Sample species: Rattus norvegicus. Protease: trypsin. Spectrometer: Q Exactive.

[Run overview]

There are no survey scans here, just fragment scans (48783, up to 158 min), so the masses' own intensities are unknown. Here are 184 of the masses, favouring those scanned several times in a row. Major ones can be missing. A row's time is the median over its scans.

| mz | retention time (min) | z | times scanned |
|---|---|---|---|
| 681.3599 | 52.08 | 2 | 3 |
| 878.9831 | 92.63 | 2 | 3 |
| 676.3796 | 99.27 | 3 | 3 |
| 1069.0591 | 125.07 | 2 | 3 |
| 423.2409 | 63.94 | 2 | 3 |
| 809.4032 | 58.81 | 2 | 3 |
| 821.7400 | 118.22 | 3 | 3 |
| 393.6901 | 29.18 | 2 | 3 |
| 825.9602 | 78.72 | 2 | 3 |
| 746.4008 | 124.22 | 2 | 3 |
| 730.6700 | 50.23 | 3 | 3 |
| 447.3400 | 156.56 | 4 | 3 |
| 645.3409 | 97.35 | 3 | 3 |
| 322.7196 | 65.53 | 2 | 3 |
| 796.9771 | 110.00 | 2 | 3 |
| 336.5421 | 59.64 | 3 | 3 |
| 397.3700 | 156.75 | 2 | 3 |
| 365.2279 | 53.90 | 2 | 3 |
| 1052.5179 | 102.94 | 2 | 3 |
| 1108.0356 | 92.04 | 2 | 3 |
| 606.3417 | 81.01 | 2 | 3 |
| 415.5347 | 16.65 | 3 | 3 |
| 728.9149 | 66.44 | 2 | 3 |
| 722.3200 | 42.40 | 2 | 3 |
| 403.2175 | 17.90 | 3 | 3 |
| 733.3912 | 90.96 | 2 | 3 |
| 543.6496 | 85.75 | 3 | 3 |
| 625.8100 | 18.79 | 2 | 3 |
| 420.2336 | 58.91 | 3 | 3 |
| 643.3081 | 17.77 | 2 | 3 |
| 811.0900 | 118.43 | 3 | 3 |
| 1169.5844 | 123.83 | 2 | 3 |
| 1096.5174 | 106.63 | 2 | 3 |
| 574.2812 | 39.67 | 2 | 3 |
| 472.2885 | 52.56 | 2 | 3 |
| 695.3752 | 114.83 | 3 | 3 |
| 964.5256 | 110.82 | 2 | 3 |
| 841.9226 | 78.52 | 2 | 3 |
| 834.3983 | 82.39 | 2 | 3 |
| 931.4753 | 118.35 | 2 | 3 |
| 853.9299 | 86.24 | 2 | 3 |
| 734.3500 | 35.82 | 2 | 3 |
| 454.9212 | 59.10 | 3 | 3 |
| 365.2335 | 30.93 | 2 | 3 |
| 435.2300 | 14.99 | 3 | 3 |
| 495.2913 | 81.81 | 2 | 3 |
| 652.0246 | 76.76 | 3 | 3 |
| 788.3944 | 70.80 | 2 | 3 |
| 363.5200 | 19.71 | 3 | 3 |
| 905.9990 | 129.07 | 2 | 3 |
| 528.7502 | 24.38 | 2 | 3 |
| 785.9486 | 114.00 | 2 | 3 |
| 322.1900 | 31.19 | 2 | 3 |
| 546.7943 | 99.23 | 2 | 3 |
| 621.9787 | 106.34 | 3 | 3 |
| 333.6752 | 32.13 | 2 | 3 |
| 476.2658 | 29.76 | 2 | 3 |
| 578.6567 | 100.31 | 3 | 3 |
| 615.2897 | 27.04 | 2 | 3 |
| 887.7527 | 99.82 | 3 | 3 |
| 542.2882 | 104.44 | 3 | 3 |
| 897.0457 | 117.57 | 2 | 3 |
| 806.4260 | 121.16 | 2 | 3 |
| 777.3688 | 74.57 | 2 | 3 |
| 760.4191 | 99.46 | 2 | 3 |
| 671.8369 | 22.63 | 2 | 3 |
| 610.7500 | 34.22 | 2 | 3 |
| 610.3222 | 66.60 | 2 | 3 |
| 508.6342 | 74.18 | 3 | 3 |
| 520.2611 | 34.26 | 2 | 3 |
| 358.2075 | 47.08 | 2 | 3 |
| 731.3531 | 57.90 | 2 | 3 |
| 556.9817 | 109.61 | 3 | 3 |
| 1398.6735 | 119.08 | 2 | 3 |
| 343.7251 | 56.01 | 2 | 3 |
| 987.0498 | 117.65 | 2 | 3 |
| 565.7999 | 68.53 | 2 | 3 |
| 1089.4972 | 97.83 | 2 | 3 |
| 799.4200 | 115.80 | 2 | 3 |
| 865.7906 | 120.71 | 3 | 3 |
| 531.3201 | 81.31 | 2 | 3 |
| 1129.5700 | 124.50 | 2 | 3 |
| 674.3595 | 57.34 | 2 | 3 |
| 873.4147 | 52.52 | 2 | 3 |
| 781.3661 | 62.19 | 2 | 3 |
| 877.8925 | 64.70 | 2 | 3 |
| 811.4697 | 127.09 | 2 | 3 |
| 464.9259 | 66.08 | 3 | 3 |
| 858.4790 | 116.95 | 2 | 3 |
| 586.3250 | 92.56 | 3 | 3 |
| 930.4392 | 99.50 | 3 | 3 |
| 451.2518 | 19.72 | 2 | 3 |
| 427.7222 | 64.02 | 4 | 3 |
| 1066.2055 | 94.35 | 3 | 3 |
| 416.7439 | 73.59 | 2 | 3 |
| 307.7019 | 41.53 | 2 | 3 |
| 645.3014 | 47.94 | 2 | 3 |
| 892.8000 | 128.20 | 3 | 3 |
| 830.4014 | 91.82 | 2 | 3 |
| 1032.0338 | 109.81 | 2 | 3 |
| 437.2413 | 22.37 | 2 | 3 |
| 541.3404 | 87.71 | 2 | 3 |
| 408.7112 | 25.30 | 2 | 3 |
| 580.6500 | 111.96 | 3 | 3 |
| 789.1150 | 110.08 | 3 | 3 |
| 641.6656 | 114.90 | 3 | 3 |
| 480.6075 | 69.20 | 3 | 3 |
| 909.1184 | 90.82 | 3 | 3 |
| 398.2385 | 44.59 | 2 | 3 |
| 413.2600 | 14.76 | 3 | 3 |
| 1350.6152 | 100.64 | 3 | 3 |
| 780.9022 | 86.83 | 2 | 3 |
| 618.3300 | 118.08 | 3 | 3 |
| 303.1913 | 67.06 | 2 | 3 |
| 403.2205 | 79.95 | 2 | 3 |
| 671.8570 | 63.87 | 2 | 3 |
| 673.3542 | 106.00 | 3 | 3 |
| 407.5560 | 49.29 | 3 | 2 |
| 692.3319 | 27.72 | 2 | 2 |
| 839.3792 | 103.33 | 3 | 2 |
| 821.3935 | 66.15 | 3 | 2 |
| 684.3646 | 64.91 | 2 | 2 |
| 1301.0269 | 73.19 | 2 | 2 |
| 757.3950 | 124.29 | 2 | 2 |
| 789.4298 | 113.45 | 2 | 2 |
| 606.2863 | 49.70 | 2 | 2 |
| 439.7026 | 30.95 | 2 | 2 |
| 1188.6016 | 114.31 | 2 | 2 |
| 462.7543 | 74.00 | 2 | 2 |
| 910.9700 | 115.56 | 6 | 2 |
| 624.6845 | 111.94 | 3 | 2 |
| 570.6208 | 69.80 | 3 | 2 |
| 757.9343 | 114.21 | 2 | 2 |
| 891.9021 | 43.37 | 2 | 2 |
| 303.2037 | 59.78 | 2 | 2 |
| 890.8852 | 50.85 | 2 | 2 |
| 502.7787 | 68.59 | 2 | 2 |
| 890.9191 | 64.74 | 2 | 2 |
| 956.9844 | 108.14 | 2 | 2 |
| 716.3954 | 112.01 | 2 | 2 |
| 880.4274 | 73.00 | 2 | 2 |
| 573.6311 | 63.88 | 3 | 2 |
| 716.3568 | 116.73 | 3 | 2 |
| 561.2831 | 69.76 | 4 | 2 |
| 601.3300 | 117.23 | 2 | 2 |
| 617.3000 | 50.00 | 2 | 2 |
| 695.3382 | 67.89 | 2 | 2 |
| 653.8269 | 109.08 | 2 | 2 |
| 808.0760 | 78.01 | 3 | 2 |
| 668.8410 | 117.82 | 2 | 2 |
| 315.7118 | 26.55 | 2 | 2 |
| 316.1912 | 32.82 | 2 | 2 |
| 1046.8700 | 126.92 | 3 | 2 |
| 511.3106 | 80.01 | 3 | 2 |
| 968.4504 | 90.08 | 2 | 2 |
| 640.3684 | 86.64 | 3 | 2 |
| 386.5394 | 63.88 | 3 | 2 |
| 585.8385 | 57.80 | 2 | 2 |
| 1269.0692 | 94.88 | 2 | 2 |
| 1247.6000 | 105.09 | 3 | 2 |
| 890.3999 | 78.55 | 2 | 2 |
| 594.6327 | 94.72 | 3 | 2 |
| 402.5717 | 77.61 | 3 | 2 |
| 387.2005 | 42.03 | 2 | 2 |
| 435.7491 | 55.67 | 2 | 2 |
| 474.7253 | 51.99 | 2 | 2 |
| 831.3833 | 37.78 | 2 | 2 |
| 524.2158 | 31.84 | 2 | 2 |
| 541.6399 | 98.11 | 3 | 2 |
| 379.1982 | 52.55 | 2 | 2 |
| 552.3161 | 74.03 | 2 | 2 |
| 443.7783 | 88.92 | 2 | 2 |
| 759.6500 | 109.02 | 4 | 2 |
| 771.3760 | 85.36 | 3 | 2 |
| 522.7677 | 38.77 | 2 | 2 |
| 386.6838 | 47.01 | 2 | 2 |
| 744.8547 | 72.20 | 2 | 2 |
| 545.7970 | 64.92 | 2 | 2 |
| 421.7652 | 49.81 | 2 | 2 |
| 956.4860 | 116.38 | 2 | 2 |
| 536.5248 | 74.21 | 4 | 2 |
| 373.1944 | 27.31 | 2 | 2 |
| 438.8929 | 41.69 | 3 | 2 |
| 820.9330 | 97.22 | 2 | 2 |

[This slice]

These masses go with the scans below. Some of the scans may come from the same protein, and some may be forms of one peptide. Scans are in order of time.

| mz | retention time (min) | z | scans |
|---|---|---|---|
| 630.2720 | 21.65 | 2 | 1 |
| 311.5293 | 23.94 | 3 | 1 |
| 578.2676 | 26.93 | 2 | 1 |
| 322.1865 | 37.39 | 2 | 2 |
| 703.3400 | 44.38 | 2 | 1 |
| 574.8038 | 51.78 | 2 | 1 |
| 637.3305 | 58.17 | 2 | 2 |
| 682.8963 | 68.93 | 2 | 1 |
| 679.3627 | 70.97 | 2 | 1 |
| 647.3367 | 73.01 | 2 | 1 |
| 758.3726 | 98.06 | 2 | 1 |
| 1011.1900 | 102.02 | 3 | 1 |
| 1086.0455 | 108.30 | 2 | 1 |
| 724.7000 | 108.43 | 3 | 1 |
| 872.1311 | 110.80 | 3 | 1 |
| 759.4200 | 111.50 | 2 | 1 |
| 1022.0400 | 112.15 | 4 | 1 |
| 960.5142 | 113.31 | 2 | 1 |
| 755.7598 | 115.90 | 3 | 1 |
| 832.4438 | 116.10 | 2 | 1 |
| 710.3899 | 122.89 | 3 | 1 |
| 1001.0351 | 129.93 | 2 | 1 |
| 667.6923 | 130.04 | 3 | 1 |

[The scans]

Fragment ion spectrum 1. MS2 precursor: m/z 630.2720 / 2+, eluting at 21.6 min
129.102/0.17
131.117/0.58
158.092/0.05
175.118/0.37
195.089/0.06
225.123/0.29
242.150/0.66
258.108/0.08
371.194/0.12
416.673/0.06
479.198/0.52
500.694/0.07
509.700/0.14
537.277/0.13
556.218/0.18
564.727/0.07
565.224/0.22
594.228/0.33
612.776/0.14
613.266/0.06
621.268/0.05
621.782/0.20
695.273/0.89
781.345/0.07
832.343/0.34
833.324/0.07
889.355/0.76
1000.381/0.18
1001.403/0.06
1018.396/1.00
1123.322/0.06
Annotated peaks: 175.118 -> y1 +R | 479.198 -> y4 +C[Carbamidomethyl]SG | 594.228 -> y5 +D | 695.273 -> y6 +T | 832.343 -> y7 +H | 416.673 -> y7^2+ | 889.355 -> y8 +G | 1018.396 -> y9 +E | 509.700 -> y9^2+ | 242.150 -> b2 +LQ | 371.194 -> b3 +E | 781.345 -> b7 | 158.092 -> y1-NH3 | 1000.381 -> y9-H2O | 500.694 -> y9-H2O^2+ | 564.727 -> y10-H2O^2+ | 565.224 -> y10-NH3^2+ | 225.123 -> b2-NH3 | 621.268 -> precursor-H2O^2+ | 195.089 -> internal GH | 258.108 -> internal QE
What it could be:
  LQEGHTDC[Carbamidomethyl]SGR (0.99)
From: Scavenger receptor cysteine-rich type 1 protein M130 (Cd163, A0A0G2JVY2)

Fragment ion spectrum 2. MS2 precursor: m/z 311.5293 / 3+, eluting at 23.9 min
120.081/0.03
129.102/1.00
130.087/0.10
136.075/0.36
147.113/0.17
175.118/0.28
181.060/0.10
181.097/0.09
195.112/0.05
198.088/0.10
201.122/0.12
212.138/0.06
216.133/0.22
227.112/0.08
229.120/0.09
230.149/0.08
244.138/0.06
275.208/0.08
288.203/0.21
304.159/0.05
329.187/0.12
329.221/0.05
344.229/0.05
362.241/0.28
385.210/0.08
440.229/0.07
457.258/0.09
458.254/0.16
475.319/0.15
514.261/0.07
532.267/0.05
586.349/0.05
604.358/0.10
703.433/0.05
Annotated peaks: 147.113 -> y1 +K | 275.208 -> y2 +K | 362.241 -> y3 +S | 475.319 -> y4 +I | 604.358 -> y5 +E | 703.433 -> y6 +V | 230.149 -> b2 +TK | 329.221 -> b3 +V | 458.254 -> b4 +E | 129.102 -> y1-H2O | 130.087 -> y1-NH3 | 344.229 -> y3-H2O | 586.349 -> y5-H2O | 212.138 -> b2-H2O
What it could be:
  TKVEISKK (0.99)
From: Bifunctional glutamate/proline--tRNA ligase (Eprs1, A0A8I6GJ92)

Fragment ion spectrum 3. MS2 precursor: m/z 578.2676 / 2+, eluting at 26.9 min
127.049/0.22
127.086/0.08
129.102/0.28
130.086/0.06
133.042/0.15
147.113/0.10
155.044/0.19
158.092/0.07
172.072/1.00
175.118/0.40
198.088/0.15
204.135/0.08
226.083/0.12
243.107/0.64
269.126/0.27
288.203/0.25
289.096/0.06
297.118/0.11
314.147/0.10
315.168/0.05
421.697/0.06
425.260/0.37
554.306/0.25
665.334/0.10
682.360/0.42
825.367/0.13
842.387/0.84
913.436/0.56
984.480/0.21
Annotated peaks: 175.118 -> y1 +R | 288.203 -> y2 +L | 425.260 -> y3 +H | 554.306 -> y4 +E | 682.360 -> y5 +Q | 842.387 -> y6 +C[Carbamidomethyl] | 421.697 -> y6^2+ | 913.436 -> y7 +A | 984.480 -> y8 +A | 172.072 -> b2 +GN | 243.107 -> b3 +A | 314.147 -> b4 +A | 158.092 -> y1-NH3 | 665.334 -> y5-NH3 | 825.367 -> y6-NH3 | 155.044 -> b2-NH3 | 226.083 -> b3-NH3 | 297.118 -> b4-NH3 | 289.096 -> internal C[Carbamidomethyl]Q | 133.042 -> imm(C(cam))
What it could be:
  GNAAC[Carbamidomethyl]QEHLR (0.99)
From: Bifunctional glutamate/proline--tRNA ligase (Eprs1, A0A8I6GJ92)

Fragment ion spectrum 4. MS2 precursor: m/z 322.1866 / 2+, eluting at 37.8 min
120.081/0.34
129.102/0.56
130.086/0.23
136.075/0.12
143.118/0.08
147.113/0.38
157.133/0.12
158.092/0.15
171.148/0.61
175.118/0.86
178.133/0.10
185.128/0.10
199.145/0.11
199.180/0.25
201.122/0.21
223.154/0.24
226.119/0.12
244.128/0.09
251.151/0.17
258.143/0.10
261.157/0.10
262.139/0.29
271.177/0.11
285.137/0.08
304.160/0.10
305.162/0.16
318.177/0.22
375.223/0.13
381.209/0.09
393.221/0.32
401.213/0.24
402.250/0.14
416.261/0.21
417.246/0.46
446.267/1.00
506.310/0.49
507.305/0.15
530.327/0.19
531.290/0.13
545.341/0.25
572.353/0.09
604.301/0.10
Annotated peaks: none
What it could be: no reliable match

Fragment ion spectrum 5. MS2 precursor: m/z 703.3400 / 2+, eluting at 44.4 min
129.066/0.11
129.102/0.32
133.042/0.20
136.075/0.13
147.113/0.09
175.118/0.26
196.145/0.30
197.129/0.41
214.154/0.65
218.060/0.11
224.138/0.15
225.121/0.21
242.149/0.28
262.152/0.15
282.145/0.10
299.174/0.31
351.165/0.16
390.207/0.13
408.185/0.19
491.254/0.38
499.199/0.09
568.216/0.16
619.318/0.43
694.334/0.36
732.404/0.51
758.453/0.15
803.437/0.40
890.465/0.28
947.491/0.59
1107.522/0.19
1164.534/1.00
Annotated peaks: 147.113 -> y1 +K | 390.207 -> y3 +QS[Formyl] | 491.254 -> y4 +T | 619.318 -> y5 +Q | 732.404 -> y6 +L | 803.437 -> y7 +A | 890.465 -> y8 +S | 947.491 -> y9 +G | 1107.522 -> y10 +C[Carbamidomethyl] | 1164.534 -> y11 +G | 242.149 -> b2 +QL | 299.174 -> b3 +G | 129.102 -> y1-H2O | 224.138 -> b2-H2O | 225.121 -> b2-NH3 | 282.145 -> b3-NH3 | 499.199 -> b5-NH3 | 214.154 -> a2 | 694.334 -> precursor-H2O^2+ | 218.060 -> internal GC[Carbamidomethyl] | 133.042 -> imm(C(cam))
What it could be:
  QLGC[Carbamidomethyl]GSALQTQS[Formyl]K (0.70)
  QLGC[Carbamidomethyl]GSALQT[Formyl]QSK (0.20)
Too few site-determining ions to place the modification firmly.
From: Scavenger receptor cysteine-rich type 1 protein M130 (Cd163, A0A0G2JVY2)

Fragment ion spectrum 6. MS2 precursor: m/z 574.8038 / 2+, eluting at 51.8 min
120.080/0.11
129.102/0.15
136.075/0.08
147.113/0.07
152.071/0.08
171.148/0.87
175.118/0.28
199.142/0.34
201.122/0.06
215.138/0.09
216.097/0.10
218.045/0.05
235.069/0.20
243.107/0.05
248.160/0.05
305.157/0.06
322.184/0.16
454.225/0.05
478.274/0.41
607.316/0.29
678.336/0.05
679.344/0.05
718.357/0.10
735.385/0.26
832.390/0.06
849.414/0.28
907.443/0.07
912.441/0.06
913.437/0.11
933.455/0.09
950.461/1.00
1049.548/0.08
Annotated peaks: 175.118 -> y1 +R | 322.184 -> y2 +F | 478.274 -> y4 +GV | 607.316 -> y5 +E | 849.414 -> y7 +NQ | 950.461 -> y8 +T | 199.142 -> b2 +VV | 305.157 -> y2-NH3 | 832.390 -> y7-NH3 | 171.148 -> a2 | 201.122 -> internal VT | 216.097 -> internal TN | 243.107 -> internal NQ | 120.080 -> imm(F)
What it could be:
  VVTNQEGVFR (0.99)
From: Phosphatidylinositol-3-phosphatase SAC1 (Sacm1l, Q9ES21)

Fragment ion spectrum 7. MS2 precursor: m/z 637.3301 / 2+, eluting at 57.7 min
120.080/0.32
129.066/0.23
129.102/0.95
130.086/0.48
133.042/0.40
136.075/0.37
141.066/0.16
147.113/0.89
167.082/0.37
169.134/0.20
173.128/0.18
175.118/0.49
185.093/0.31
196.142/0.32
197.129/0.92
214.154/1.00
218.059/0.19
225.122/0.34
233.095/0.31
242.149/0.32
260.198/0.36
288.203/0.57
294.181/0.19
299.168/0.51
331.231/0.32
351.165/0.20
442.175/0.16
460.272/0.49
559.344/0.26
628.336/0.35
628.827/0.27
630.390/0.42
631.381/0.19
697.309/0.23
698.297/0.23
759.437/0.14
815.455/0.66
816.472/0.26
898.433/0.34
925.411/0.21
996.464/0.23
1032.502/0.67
Annotated peaks: 147.113 -> y1 +K | 260.198 -> y2 +L | 331.231 -> y3 +A | 460.272 -> y4 +E | 559.344 -> y5 +V | 630.390 -> y6 +A | 815.455 -> y8 +GQ | 1032.502 -> y10 +GC[Carbamidomethyl] | 242.149 -> b2 +QL | 299.168 -> b3 +G | 129.102 -> y1-H2O | 130.086 -> y1-NH3 | 225.122 -> b2-NH3 | 442.175 -> b4-NH3 | 697.309 -> b7-H2O | 698.297 -> b7-NH3 | 925.411 -> b9-H2O | 996.464 -> b10-H2O | 214.154 -> a2 | 628.336 -> precursor-H2O^2+ | 628.827 -> precursor-NH3^2+ | 218.059 -> internal GC[Carbamidomethyl] | 133.042 -> imm(C(cam))
What it could be:
  QLGC[Carbamidomethyl]GQAVEALK (0.99)
From: Scavenger receptor cysteine-rich type 1 protein M130 (Cd163, A0A0G2JVY2)

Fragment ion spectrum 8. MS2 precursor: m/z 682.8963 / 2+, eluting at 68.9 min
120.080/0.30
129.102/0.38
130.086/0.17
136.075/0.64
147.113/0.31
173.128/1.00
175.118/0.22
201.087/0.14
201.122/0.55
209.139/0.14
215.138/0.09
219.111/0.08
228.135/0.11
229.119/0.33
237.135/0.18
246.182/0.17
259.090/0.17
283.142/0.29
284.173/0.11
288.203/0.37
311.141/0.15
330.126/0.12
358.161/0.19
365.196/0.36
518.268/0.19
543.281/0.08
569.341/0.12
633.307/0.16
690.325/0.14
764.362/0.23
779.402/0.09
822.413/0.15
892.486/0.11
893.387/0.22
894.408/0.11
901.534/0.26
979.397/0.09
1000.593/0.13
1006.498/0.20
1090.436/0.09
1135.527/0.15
Annotated peaks: 147.113 -> y1 +K | 246.182 -> y2 +V | 901.534 -> y9 | 1000.593 -> y10 +V | 569.341 -> y11^2+ +H | 228.135 -> b2 +VQ | 365.196 -> b3 +H | 822.413 -> b8 | 129.102 -> y1-H2O | 130.086 -> y1-NH3
What it could be:
  VQHVTDAALAIVK (0.99)
From: Acylglycerol kinase, mitochondrial (Agk, D3Z9L0)

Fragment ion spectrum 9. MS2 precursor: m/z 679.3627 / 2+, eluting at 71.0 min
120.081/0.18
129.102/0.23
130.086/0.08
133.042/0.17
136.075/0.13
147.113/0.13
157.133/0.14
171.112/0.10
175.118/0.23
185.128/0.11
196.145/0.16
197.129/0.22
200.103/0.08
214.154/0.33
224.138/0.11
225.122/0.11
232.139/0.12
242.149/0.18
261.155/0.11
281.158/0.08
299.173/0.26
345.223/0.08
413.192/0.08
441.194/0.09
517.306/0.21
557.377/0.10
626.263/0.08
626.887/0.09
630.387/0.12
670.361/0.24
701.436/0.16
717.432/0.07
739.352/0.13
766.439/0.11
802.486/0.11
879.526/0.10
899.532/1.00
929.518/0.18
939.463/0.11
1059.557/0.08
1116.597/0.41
Annotated peaks: 175.118 -> y1 +R | 232.139 -> y2 +G | 345.223 -> y3 +I | 517.306 -> y5 +TA | 630.387 -> y6 +I | 701.436 -> y7 +A | 802.486 -> y8 +T | 899.532 -> y9 +P | 1059.557 -> y10 +C[Carbamidomethyl] | 1116.597 -> y11 +G | 242.149 -> b2 +QL | 299.173 -> b3 +G | 224.138 -> b2-H2O | 225.122 -> b2-NH3 | 281.158 -> b3-H2O | 441.194 -> b4-H2O | 214.154 -> a2 | 670.361 -> precursor-H2O^2+ | 157.133 -> internal AI-CO | 171.112 -> internal LG | 185.128 -> internal AI | 133.042 -> imm(C(cam))
What it could be:
  QLGC[Carbamidomethyl]PTAITAIGR (0.99)
From: Scavenger receptor cysteine-rich type 1 protein M130 (Cd163, A0A0G2JVY2)

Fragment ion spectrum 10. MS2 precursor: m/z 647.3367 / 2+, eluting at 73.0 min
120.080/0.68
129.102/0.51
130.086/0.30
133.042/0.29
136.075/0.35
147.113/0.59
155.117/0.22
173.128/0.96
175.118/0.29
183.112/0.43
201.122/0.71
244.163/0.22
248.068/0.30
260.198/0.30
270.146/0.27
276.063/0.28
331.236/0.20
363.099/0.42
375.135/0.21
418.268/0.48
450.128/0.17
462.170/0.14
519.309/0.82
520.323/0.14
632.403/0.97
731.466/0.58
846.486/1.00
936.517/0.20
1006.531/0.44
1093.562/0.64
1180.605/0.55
Annotated peaks: 147.113 -> y1 +K | 260.198 -> y2 +I | 331.236 -> y3 +A | 418.268 -> y4 +S | 519.309 -> y5 +T | 632.403 -> y6 +L | 731.466 -> y7 +V | 846.486 -> y8 +D | 1006.531 -> y9 +C[Carbamidomethyl] | 1093.562 -> y10 +S | 1180.605 -> y11 +S | 201.122 -> b2 +LS | 129.102 -> y1-H2O | 130.086 -> y1-NH3 | 183.112 -> b2-H2O | 270.146 -> b3-H2O | 173.128 -> a2 | 276.063 -> internal C[Carbamidomethyl]D | 363.099 -> internal SC[Carbamidomethyl]D | 375.135 -> internal C[Carbamidomethyl]DV | 450.128 -> internal SSC[Carbamidomethyl]D | 462.170 -> internal SC[Carbamidomethyl]DV | 133.042 -> imm(C(cam))
What it could be:
  LSSC[Carbamidomethyl]DVLTSAIK (0.99)
From: Bifunctional glutamate/proline--tRNA ligase (Eprs1, A0A8I6GJ92)

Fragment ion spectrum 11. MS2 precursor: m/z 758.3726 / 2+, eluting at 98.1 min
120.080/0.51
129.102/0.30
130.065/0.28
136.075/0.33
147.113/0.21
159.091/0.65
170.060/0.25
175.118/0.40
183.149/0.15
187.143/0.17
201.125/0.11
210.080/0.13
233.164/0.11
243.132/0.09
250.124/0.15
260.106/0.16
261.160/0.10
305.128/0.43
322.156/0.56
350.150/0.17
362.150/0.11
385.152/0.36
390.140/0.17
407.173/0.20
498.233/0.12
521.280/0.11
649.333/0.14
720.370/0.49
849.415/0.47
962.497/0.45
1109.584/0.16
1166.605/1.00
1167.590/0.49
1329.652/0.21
Annotated peaks: 175.118 -> y1 +R | 521.280 -> y4 +QAF | 649.333 -> y5 +Q | 720.370 -> y6 +A | 849.415 -> y7 +E | 962.497 -> y8 +L | 1109.584 -> y9 +F | 1166.605 -> y10 +G | 1329.652 -> y11 +Y | 350.150 -> b2 +WY | 407.173 -> b3 +G | 322.156 -> a2 | 233.164 -> internal FL-CO | 243.132 -> internal LE | 261.160 -> internal FL | 120.080 -> imm(F) | 136.075 -> imm(Y) | 159.091 -> imm(W)
What it could be:
  WYGFLEAQQAFR (0.99)
From: Bifunctional glutamate/proline--tRNA ligase (Eprs1, A0A8I6GJ92)

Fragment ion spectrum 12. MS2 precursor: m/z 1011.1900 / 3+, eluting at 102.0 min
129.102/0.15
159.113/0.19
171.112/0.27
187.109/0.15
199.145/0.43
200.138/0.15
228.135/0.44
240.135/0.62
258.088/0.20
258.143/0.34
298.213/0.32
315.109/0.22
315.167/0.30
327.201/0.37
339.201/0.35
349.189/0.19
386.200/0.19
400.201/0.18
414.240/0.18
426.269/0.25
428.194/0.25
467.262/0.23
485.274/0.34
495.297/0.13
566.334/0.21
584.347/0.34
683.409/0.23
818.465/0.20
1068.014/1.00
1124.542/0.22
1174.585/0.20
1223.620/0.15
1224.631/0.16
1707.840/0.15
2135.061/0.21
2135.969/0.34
Annotated peaks: 349.189 -> y3 +MAK | 818.465 -> y7 | 1707.840 -> y15 | 1068.014 -> y19^2+ | 1124.542 -> y20^2+ +I | 1223.620 -> y22^2+ +VV | 171.112 -> b2 +VA | 258.143 -> b3 +S | 485.274 -> b5 +VQ | 584.347 -> b6 +V | 683.409 -> b7 +V | 129.102 -> y1-H2O | 200.138 -> y2-H2O | 240.135 -> b3-H2O | 339.201 -> b4-H2O | 467.262 -> b5-H2O | 566.334 -> b6-H2O | 159.113 -> internal SV-CO | 187.109 -> internal SV | 199.145 -> internal VV | 228.135 -> internal VQ | 298.213 -> internal VVV | 315.167 -> internal SVQ | 327.201 -> internal VQV | 426.269 -> internal VQVV | 428.194 -> internal IPC[Carbamidomethyl]G
What it could be:
  VASVQVVVIPC[Carbamidomethyl]GITNTLSEEDREALMAK as its M+2 isotope (0.90)
From: Bifunctional glutamate/proline--tRNA ligase (Eprs1, A0A8I6GJ92)

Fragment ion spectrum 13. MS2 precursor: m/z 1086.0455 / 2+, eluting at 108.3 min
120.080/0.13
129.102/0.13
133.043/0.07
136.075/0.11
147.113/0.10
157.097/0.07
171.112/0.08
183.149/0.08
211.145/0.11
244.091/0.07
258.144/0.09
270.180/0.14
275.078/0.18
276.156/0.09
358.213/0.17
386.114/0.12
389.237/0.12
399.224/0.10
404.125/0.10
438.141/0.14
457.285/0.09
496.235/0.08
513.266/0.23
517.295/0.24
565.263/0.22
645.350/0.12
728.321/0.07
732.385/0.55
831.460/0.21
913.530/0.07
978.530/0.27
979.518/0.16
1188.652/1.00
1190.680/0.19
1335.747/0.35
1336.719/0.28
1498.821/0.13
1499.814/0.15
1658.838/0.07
Annotated peaks: 147.113 -> y1 +K | 276.156 -> y2 +E | 389.237 -> y3 +L | 517.295 -> y5 +GA | 645.350 -> y6 +Q | 732.385 -> y7 +S | 831.460 -> y8 +V | 978.530 -> y9 +F | 1188.652 -> y11 +PI | 1335.747 -> y12 +F | 1498.821 -> y13 +Y | 1658.838 -> y14 +C[Carbamidomethyl] | 171.112 -> b2 +LG | 270.180 -> b3 +V | 399.224 -> b4 +E | 513.266 -> b5 +N | 129.102 -> y1-H2O | 258.144 -> y2-H2O | 496.235 -> b5-NH3 | 157.097 -> internal GV | 183.149 -> internal PI-CO | 211.145 -> internal PI | 244.091 -> internal EN | 275.078 -> internal NC[Carbamidomethyl] | 358.213 -> internal FPI | 386.114 -> internal ENC[Carbamidomethyl]-H2O | 404.125 -> internal ENC[Carbamidomethyl] | 438.141 -> internal NC[Carbamidomethyl]Y | 120.080 -> imm(F) | 133.043 -> imm(C(cam)) | 136.075 -> imm(Y) | 1499.814 -> y13 isotope
What it could be:
  LGVENC[Carbamidomethyl]YFPIFVSQGALEK (0.99)
From: Bifunctional glutamate/proline--tRNA ligase (Eprs1, A0A8I6GJ92)

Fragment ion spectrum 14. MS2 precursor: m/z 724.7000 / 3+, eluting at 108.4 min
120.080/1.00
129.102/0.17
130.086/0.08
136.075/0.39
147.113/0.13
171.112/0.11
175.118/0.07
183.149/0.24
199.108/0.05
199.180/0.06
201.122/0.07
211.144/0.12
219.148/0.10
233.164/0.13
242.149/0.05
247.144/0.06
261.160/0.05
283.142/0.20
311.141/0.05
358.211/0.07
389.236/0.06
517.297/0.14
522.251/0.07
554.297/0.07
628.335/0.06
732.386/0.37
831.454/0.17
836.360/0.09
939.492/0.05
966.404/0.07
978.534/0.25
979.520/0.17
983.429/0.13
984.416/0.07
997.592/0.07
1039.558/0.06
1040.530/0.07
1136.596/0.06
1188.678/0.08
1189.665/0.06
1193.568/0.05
Annotated peaks: 147.113 -> y1 +K | 389.236 -> y3 +LE | 517.297 -> y5 +GA | 732.386 -> y7 +SQ | 831.454 -> y8 +V | 978.534 -> y9 +F | 1188.678 -> y11 +PI | 171.112 -> b2 +LG | 836.360 -> b7 | 983.429 -> b8 +F | 1193.568 -> b10 +PI | 129.102 -> y1-H2O | 130.086 -> y1-NH3 | 628.335 -> y6-NH3 | 966.404 -> b8-NH3 | 183.149 -> internal PI-CO | 211.144 -> internal PI | 219.148 -> internal FV-CO | 233.164 -> internal IF-CO | 242.149 -> internal GAL | 247.144 -> internal FV | 261.160 -> internal IF | 283.142 -> internal YF-CO | 311.141 -> internal YF | 358.211 -> internal FPI | 120.080 -> imm(F) | 136.075 -> imm(Y)
What it could be:
  LGVENC[Carbamidomethyl]YFPIFVSQGALEK as its M+1 isotope (0.99)
From: Bifunctional glutamate/proline--tRNA ligase (Eprs1, A0A8I6GJ92)

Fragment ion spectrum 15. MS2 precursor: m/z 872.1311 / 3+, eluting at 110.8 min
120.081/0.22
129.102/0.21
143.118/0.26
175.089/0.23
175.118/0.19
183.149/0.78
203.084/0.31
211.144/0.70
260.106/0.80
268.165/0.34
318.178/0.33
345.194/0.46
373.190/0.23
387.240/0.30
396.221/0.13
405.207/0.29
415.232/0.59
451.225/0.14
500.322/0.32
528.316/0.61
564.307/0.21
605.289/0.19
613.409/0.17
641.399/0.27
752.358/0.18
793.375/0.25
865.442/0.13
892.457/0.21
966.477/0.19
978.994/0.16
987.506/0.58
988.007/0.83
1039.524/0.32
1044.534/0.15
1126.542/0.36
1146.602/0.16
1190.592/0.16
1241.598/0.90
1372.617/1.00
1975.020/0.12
Annotated peaks: 318.178 -> y3 +GNK | 405.207 -> y4 +S | 605.289 -> y6 +AE | 752.358 -> y7 +F | 865.442 -> y8 +L | 966.477 -> y9 +T | 1190.592 -> y11 +SH | 987.506 -> y19^2+ | 211.144 -> b2 +IP | 528.316 -> b5 +IGF | 641.399 -> b6 +I | 129.102 -> y1-H2O | 978.994 -> y19-NH3^2+ | 183.149 -> a2 | 500.322 -> a5 | 613.409 -> a6 | 268.165 -> internal PIG | 415.232 -> internal PIGF | 120.081 -> imm(F) | 988.007 -> y19^2+ isotope
What it could be:
  IPIGFIPLGQTSSLSHTLFAESGNK (0.90)
From: Acylglycerol kinase, mitochondrial (Agk, D3Z9L0)

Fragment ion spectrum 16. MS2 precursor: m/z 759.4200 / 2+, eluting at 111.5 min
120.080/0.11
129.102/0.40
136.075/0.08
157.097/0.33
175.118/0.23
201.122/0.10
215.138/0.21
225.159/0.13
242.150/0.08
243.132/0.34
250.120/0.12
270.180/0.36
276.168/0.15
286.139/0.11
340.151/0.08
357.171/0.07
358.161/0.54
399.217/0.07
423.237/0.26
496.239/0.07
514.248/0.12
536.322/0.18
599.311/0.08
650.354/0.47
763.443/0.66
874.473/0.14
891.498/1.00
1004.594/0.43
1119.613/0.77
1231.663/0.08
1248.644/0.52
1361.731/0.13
Annotated peaks: 175.118 -> y1 +R | 276.168 -> y2 +T | 423.237 -> y3 +F | 536.322 -> y4 +L | 650.354 -> y5 +N | 763.443 -> y6 +L | 891.498 -> y7 +Q | 1004.594 -> y8 +I | 1119.613 -> y9 +D | 1248.644 -> y10 +E | 1361.731 -> y11 +L | 157.097 -> b2 +GV | 270.180 -> b3 +L | 399.217 -> b4 +E | 514.248 -> b5 +D | 874.473 -> y7-NH3 | 496.239 -> b5-H2O | 129.102 -> a2 | 215.138 -> internal LE-CO | 242.150 -> internal IQ | 243.132 -> internal LE | 340.151 -> internal LED-H2O | 358.161 -> internal LED | 120.080 -> imm(F)
What it could be:
  GVLEDIQLNLFTR (0.99)
From: Bifunctional glutamate/proline--tRNA ligase (Eprs1, A0A8I6GJ92)

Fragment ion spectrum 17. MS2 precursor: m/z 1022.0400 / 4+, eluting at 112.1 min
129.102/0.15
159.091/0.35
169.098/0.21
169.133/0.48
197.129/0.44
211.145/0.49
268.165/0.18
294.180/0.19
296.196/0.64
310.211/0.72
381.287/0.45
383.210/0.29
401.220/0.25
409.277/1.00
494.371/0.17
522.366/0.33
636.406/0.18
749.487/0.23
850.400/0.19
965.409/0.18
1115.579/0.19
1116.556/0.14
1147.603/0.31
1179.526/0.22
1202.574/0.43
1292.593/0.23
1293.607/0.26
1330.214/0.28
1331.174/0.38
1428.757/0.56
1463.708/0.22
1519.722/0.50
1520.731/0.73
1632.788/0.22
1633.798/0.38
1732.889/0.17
Annotated peaks: 294.180 -> y2 +FK | 1147.603 -> y10 | 383.210 -> y10^3+ | 1330.214 -> y23^2+ | 401.220 -> b3 +ITW | 1115.579 -> b10 | 129.102 -> y1-H2O | 197.129 -> b2-H2O | 159.091 -> imm(W)
What it could be:
  ITWLAETTQALPVPAVC[Carbamidomethyl]VTYEHLITKPVLGKDEDFK as its M+2 isotope (0.55)
From: Bifunctional glutamate/proline--tRNA ligase (Eprs1, A0A8I6GJ92), if the peptide is right

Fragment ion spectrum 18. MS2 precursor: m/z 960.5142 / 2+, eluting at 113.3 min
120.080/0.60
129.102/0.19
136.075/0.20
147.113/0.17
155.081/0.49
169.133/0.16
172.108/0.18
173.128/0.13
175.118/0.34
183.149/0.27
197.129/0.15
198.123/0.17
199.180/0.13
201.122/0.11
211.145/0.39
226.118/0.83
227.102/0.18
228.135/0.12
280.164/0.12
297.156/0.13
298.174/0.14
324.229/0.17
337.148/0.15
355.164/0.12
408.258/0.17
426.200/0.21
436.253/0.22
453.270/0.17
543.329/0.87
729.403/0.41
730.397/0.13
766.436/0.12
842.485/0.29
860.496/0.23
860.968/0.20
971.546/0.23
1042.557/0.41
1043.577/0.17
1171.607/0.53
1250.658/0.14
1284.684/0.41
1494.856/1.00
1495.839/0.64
Annotated peaks: 175.118 -> y1 +R | 543.329 -> y5 | 729.403 -> y6 +W | 842.485 -> y7 +L | 971.546 -> y8 +E | 1042.557 -> y9 +A | 1171.607 -> y10 +E | 1284.684 -> y11 +L | 1494.856 -> y13 +PL | 355.164 -> b4 | 426.200 -> b5 +A | 337.148 -> b4-H2O | 155.081 -> internal PG | 173.128 -> internal SL-CO | 183.149 -> internal PL-CO | 201.122 -> internal SL | 211.145 -> internal PL | 226.118 -> internal PGA | 227.102 -> internal EP | 280.164 -> internal PSL-H2O | 298.174 -> internal PSL | 324.229 -> internal PLL | 436.253 -> internal PGAPL | 453.270 -> internal PLLE
What it could be:
  AEPGAPLLEAELWPSLAR (0.99)
From: Protein-glucosylgalactosylhydroxylysine glucosidase (Pgghg, A6HXL9)

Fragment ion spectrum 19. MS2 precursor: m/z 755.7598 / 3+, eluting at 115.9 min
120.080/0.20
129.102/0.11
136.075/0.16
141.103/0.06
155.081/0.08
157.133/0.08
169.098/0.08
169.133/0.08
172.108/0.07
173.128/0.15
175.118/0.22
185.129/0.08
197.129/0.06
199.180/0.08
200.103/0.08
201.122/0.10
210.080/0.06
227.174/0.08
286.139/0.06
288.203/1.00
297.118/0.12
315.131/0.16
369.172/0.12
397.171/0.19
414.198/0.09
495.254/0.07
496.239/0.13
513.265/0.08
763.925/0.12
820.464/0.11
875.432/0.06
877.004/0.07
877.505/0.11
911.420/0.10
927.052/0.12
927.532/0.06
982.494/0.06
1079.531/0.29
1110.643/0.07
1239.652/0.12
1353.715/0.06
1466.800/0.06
Annotated peaks: 175.118 -> y1 +R | 288.203 -> y2 +I | 1110.643 -> y9 | 763.925 -> y13^2+ | 820.464 -> y14^2+ +L | 877.004 -> y15^2+ +L | 200.103 -> b2 +QA | 315.131 -> b3 +D | 414.198 -> b4 +V | 513.265 -> b5 +V | 297.118 -> b3-H2O | 397.171 -> b4-NH3 | 495.254 -> b5-H2O | 496.239 -> b5-NH3 | 172.108 -> a2 | 169.133 -> internal PV-CO | 197.129 -> internal PV | 199.180 -> internal LL-CO | 227.174 -> internal LL | 286.139 -> internal ADV | 120.080 -> imm(F) | 136.075 -> imm(Y) | 877.505 -> y15^2+ isotope
What it could be:
  QADVVLLGYPVPFPLRPDIR (0.90)
From: Protein-glucosylgalactosylhydroxylysine glucosidase (Pgghg, A6HXL9)

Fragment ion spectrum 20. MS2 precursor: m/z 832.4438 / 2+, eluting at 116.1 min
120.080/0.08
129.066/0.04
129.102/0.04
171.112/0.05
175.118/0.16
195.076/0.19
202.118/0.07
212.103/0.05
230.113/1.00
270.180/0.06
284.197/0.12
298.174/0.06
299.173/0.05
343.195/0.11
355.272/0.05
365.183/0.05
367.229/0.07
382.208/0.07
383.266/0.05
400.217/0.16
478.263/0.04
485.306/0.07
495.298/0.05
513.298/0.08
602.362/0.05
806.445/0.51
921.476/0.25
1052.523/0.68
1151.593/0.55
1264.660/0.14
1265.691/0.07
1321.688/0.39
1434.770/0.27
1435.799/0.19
Annotated peaks: 175.118 -> y1 +R | 602.362 -> y5 | 806.445 -> y7 +GF | 921.476 -> y8 +D | 1052.523 -> y9 +M | 1151.593 -> y10 +V | 1264.660 -> y11 +L | 1321.688 -> y12 +G | 1434.770 -> y13 +L | 230.113 -> b2 +TQ | 343.195 -> b3 +L | 400.217 -> b4 +G | 513.298 -> b5 +L | 212.103 -> b2-H2O | 382.208 -> b4-H2O | 495.298 -> b5-H2O | 202.118 -> a2 | 485.306 -> a5 | 171.112 -> internal LG | 270.180 -> internal GLV | 284.197 -> internal LGL | 383.266 -> internal LGLV | 120.080 -> imm(F)
What it could be:
  TQLGLVMDGFNSLLR (0.99)
From: Phosphatidylinositol-3-phosphatase SAC1 (Sacm1l, Q9ES21)

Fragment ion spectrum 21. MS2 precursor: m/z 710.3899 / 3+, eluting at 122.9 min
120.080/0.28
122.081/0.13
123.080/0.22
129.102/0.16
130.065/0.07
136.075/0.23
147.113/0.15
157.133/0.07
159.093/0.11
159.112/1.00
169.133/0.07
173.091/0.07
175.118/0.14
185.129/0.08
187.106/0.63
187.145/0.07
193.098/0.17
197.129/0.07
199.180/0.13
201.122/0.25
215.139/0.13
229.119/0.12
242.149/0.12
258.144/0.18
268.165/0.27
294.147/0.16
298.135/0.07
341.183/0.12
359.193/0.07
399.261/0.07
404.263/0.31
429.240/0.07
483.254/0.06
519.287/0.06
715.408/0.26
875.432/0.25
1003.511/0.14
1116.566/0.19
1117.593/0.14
Annotated peaks: 147.113 -> y1 +K | 404.263 -> y3 +TR | 519.287 -> y4 +D | 715.408 -> y6 +PV | 875.432 -> y7 +C[Carbamidomethyl] | 1003.511 -> y8 +Q | 1116.566 -> y9 +L | 187.106 -> b2 +SV | 258.144 -> b3 +A | 359.193 -> b4 +T | 129.102 -> y1-H2O | 341.183 -> b4-H2O | 159.112 -> a2 | 169.133 -> internal PV-CO | 173.091 -> internal AT | 187.145 -> internal TL-CO | 197.129 -> internal PV | 201.122 -> internal SL | 215.139 -> internal TL | 229.119 -> internal LD | 242.149 -> internal LQ | 399.261 -> internal ATLI
What it could be:
  SVATLILDSLLQC[Carbamidomethyl]PVDTRK (0.99)
From: Actin related protein 10 (Actr10, A0A8I6A8R4)

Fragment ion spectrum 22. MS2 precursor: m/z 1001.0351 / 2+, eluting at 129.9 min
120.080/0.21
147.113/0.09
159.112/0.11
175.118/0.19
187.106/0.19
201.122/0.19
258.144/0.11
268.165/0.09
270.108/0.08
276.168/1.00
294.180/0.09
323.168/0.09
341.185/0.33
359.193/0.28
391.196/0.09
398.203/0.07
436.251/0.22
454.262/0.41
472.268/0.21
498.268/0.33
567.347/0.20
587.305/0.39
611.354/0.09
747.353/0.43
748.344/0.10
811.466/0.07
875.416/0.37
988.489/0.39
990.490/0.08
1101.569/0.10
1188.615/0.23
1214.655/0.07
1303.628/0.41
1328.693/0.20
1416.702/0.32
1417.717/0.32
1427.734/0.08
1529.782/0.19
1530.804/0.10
Against scan 21, the neutral mass is about 128.09 Da lighter. Recurring here: scan 21's b2, b3 and b4. Moved by the same mass: scan 21's y3 to 276.168 (y2 here), y4 to 391.196 (y3 here), y6 to 587.305 (y5 here), y7 to 747.353 (y6 here), y8 to 875.416 (y7 here).
Annotated peaks: 175.118 -> y1 +R | 276.168 -> y2 +T | 391.196 -> y3 +D | 587.305 -> y5 +PV | 747.353 -> y6 +C[Carbamidomethyl] | 875.416 -> y7 +Q | 988.489 -> y8 +L | 1101.569 -> y9 +L | 1188.615 -> y10 +S | 1303.628 -> y11 +D | 1416.702 -> y12 +L | 1529.782 -> y13 +I | 187.106 -> b2 +SV | 258.144 -> b3 +A | 359.193 -> b4 +T | 472.268 -> b5 +L | 341.185 -> b4-H2O | 454.262 -> b5-H2O | 567.347 -> b6-H2O | 159.112 -> a2 | 201.122 -> internal SL | 1417.717 -> y12 isotope
What it could be:
  SVATLILDSLLQC[Carbamidomethyl]PVDTR (0.99)
From: Actin related protein 10 (Actr10, A0A8I6A8R4)

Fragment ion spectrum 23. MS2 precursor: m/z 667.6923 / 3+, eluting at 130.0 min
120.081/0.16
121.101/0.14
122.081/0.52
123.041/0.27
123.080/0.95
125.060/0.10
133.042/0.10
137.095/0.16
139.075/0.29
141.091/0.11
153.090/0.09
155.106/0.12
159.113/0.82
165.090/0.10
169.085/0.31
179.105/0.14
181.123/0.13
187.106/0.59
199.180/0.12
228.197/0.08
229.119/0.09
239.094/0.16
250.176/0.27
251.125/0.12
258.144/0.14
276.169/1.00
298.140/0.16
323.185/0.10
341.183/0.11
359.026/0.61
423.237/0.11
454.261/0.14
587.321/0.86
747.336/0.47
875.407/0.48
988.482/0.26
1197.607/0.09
The same neutral mass as scan 22, at another charge and at about the same time. Shared peaks include scan 22's b2, b3, y2, y6, y7 and y8.
Annotated peaks: 276.169 -> y2 +TR | 587.321 -> y5 +PVD | 747.336 -> y6 +C[Carbamidomethyl] | 875.407 -> y7 +Q | 988.482 -> y8 +L | 187.106 -> b2 +SV | 258.144 -> b3 +A | 341.183 -> b4-H2O | 454.261 -> b5-H2O | 159.113 -> a2 | 229.119 -> internal LD | 133.042 -> imm(C(cam))
What it could be:
  SVATLILDSLLQC[Carbamidomethyl]PVDTR (0.90)
From: Actin related protein 10 (Actr10, A0A8I6A8R4)

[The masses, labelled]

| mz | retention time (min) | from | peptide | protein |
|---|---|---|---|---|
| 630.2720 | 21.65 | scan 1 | LQEGHTDC[Carbamidomethyl]SGR | Cd163 |
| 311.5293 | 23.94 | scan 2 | TKVEISKK | Eprs1 |
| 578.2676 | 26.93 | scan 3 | GNAAC[Carbamidomethyl]QEHLR | Eprs1 |
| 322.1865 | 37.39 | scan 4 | not assigned | - |
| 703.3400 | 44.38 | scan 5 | QLGC[Carbamidomethyl]GSALQTQS[Formyl]K (site uncertain) | Cd163 |
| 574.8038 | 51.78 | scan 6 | VVTNQEGVFR | Sacm1l |
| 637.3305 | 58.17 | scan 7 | QLGC[Carbamidomethyl]GQAVEALK | Cd163 |
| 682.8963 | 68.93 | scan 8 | VQHVTDAALAIVK | Agk |
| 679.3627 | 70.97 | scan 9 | QLGC[Carbamidomethyl]PTAITAIGR | Cd163 |
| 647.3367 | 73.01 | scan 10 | LSSC[Carbamidomethyl]DVLTSAIK | Eprs1 |
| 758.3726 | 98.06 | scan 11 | WYGFLEAQQAFR | Eprs1 |
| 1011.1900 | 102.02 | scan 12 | VASVQVVVIPC[Carbamidomethyl]GITNTLSEEDREALMAK as its M+2 isotope | Eprs1 |
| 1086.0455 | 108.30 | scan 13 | LGVENC[Carbamidomethyl]YFPIFVSQGALEK | Eprs1 |
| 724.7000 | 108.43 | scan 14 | LGVENC[Carbamidomethyl]YFPIFVSQGALEK as its M+1 isotope | Eprs1 |
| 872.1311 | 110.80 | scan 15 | IPIGFIPLGQTSSLSHTLFAESGNK | Agk |
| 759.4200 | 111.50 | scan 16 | GVLEDIQLNLFTR | Eprs1 |
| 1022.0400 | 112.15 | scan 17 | ITWLAETTQALPVPAVC[Carbamidomethyl]VTYEHLITKPVLGKDEDFK as its M+2 isotope (uncertain) | Eprs1, if the peptide is right |
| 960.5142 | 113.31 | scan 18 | AEPGAPLLEAELWPSLAR | Pgghg |
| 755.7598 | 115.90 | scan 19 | QADVVLLGYPVPFPLRPDIR | Pgghg |
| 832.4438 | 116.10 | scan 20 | TQLGLVMDGFNSLLR | Sacm1l |
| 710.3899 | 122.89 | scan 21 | SVATLILDSLLQC[Carbamidomethyl]PVDTRK | Actr10 |
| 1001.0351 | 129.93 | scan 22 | SVATLILDSLLQC[Carbamidomethyl]PVDTR | Actr10 |
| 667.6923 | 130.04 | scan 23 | SVATLILDSLLQC[Carbamidomethyl]PVDTR | Actr10 |

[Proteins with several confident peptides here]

- Scans 1, 5, 7 and 9: 4 peptides of Scavenger receptor cysteine-rich type 1 protein M130 (Cd163, A0A0G2JVY2). These scans cover residues 305-317, 412-424, 933-943 and 971-982 of its 1151 residues.
- Scans 2, 3, 10, 11, 12, 13, 14 and 16: 7 peptides of Bifunctional glutamate/proline--tRNA ligase (Eprs1, A0A8I6GJ92). These scans cover residues 89-100, 130-139, 150-161, 726-733, 1078-1096, 1306-1333 and 1410-1422 of its 1519 residues. Scan 17 may belong here too.
- Scans 6 and 20: 2 peptides of Phosphatidylinositol-3-phosphatase SAC1 (Sacm1l, Q9ES21). These scans cover residues 377-386 and 466-480 of its 587 residues.
- Scans 8 and 15: 2 peptides of Acylglycerol kinase, mitochondrial (Agk, D3Z9L0). These scans cover residues 216-253 of its 490 residues.
- Scans 18 and 19: 2 peptides of Protein-glucosylgalactosylhydroxylysine glucosidase (Pgghg, A6HXL9). These scans cover residues 498-517 and 650-667 of its 697 residues.
- Scans 21, 22 and 23: 2 peptides of Actin related protein 10 (Actr10, A0A8I6A8R4). These scans cover residues 341-359 of its 479 residues.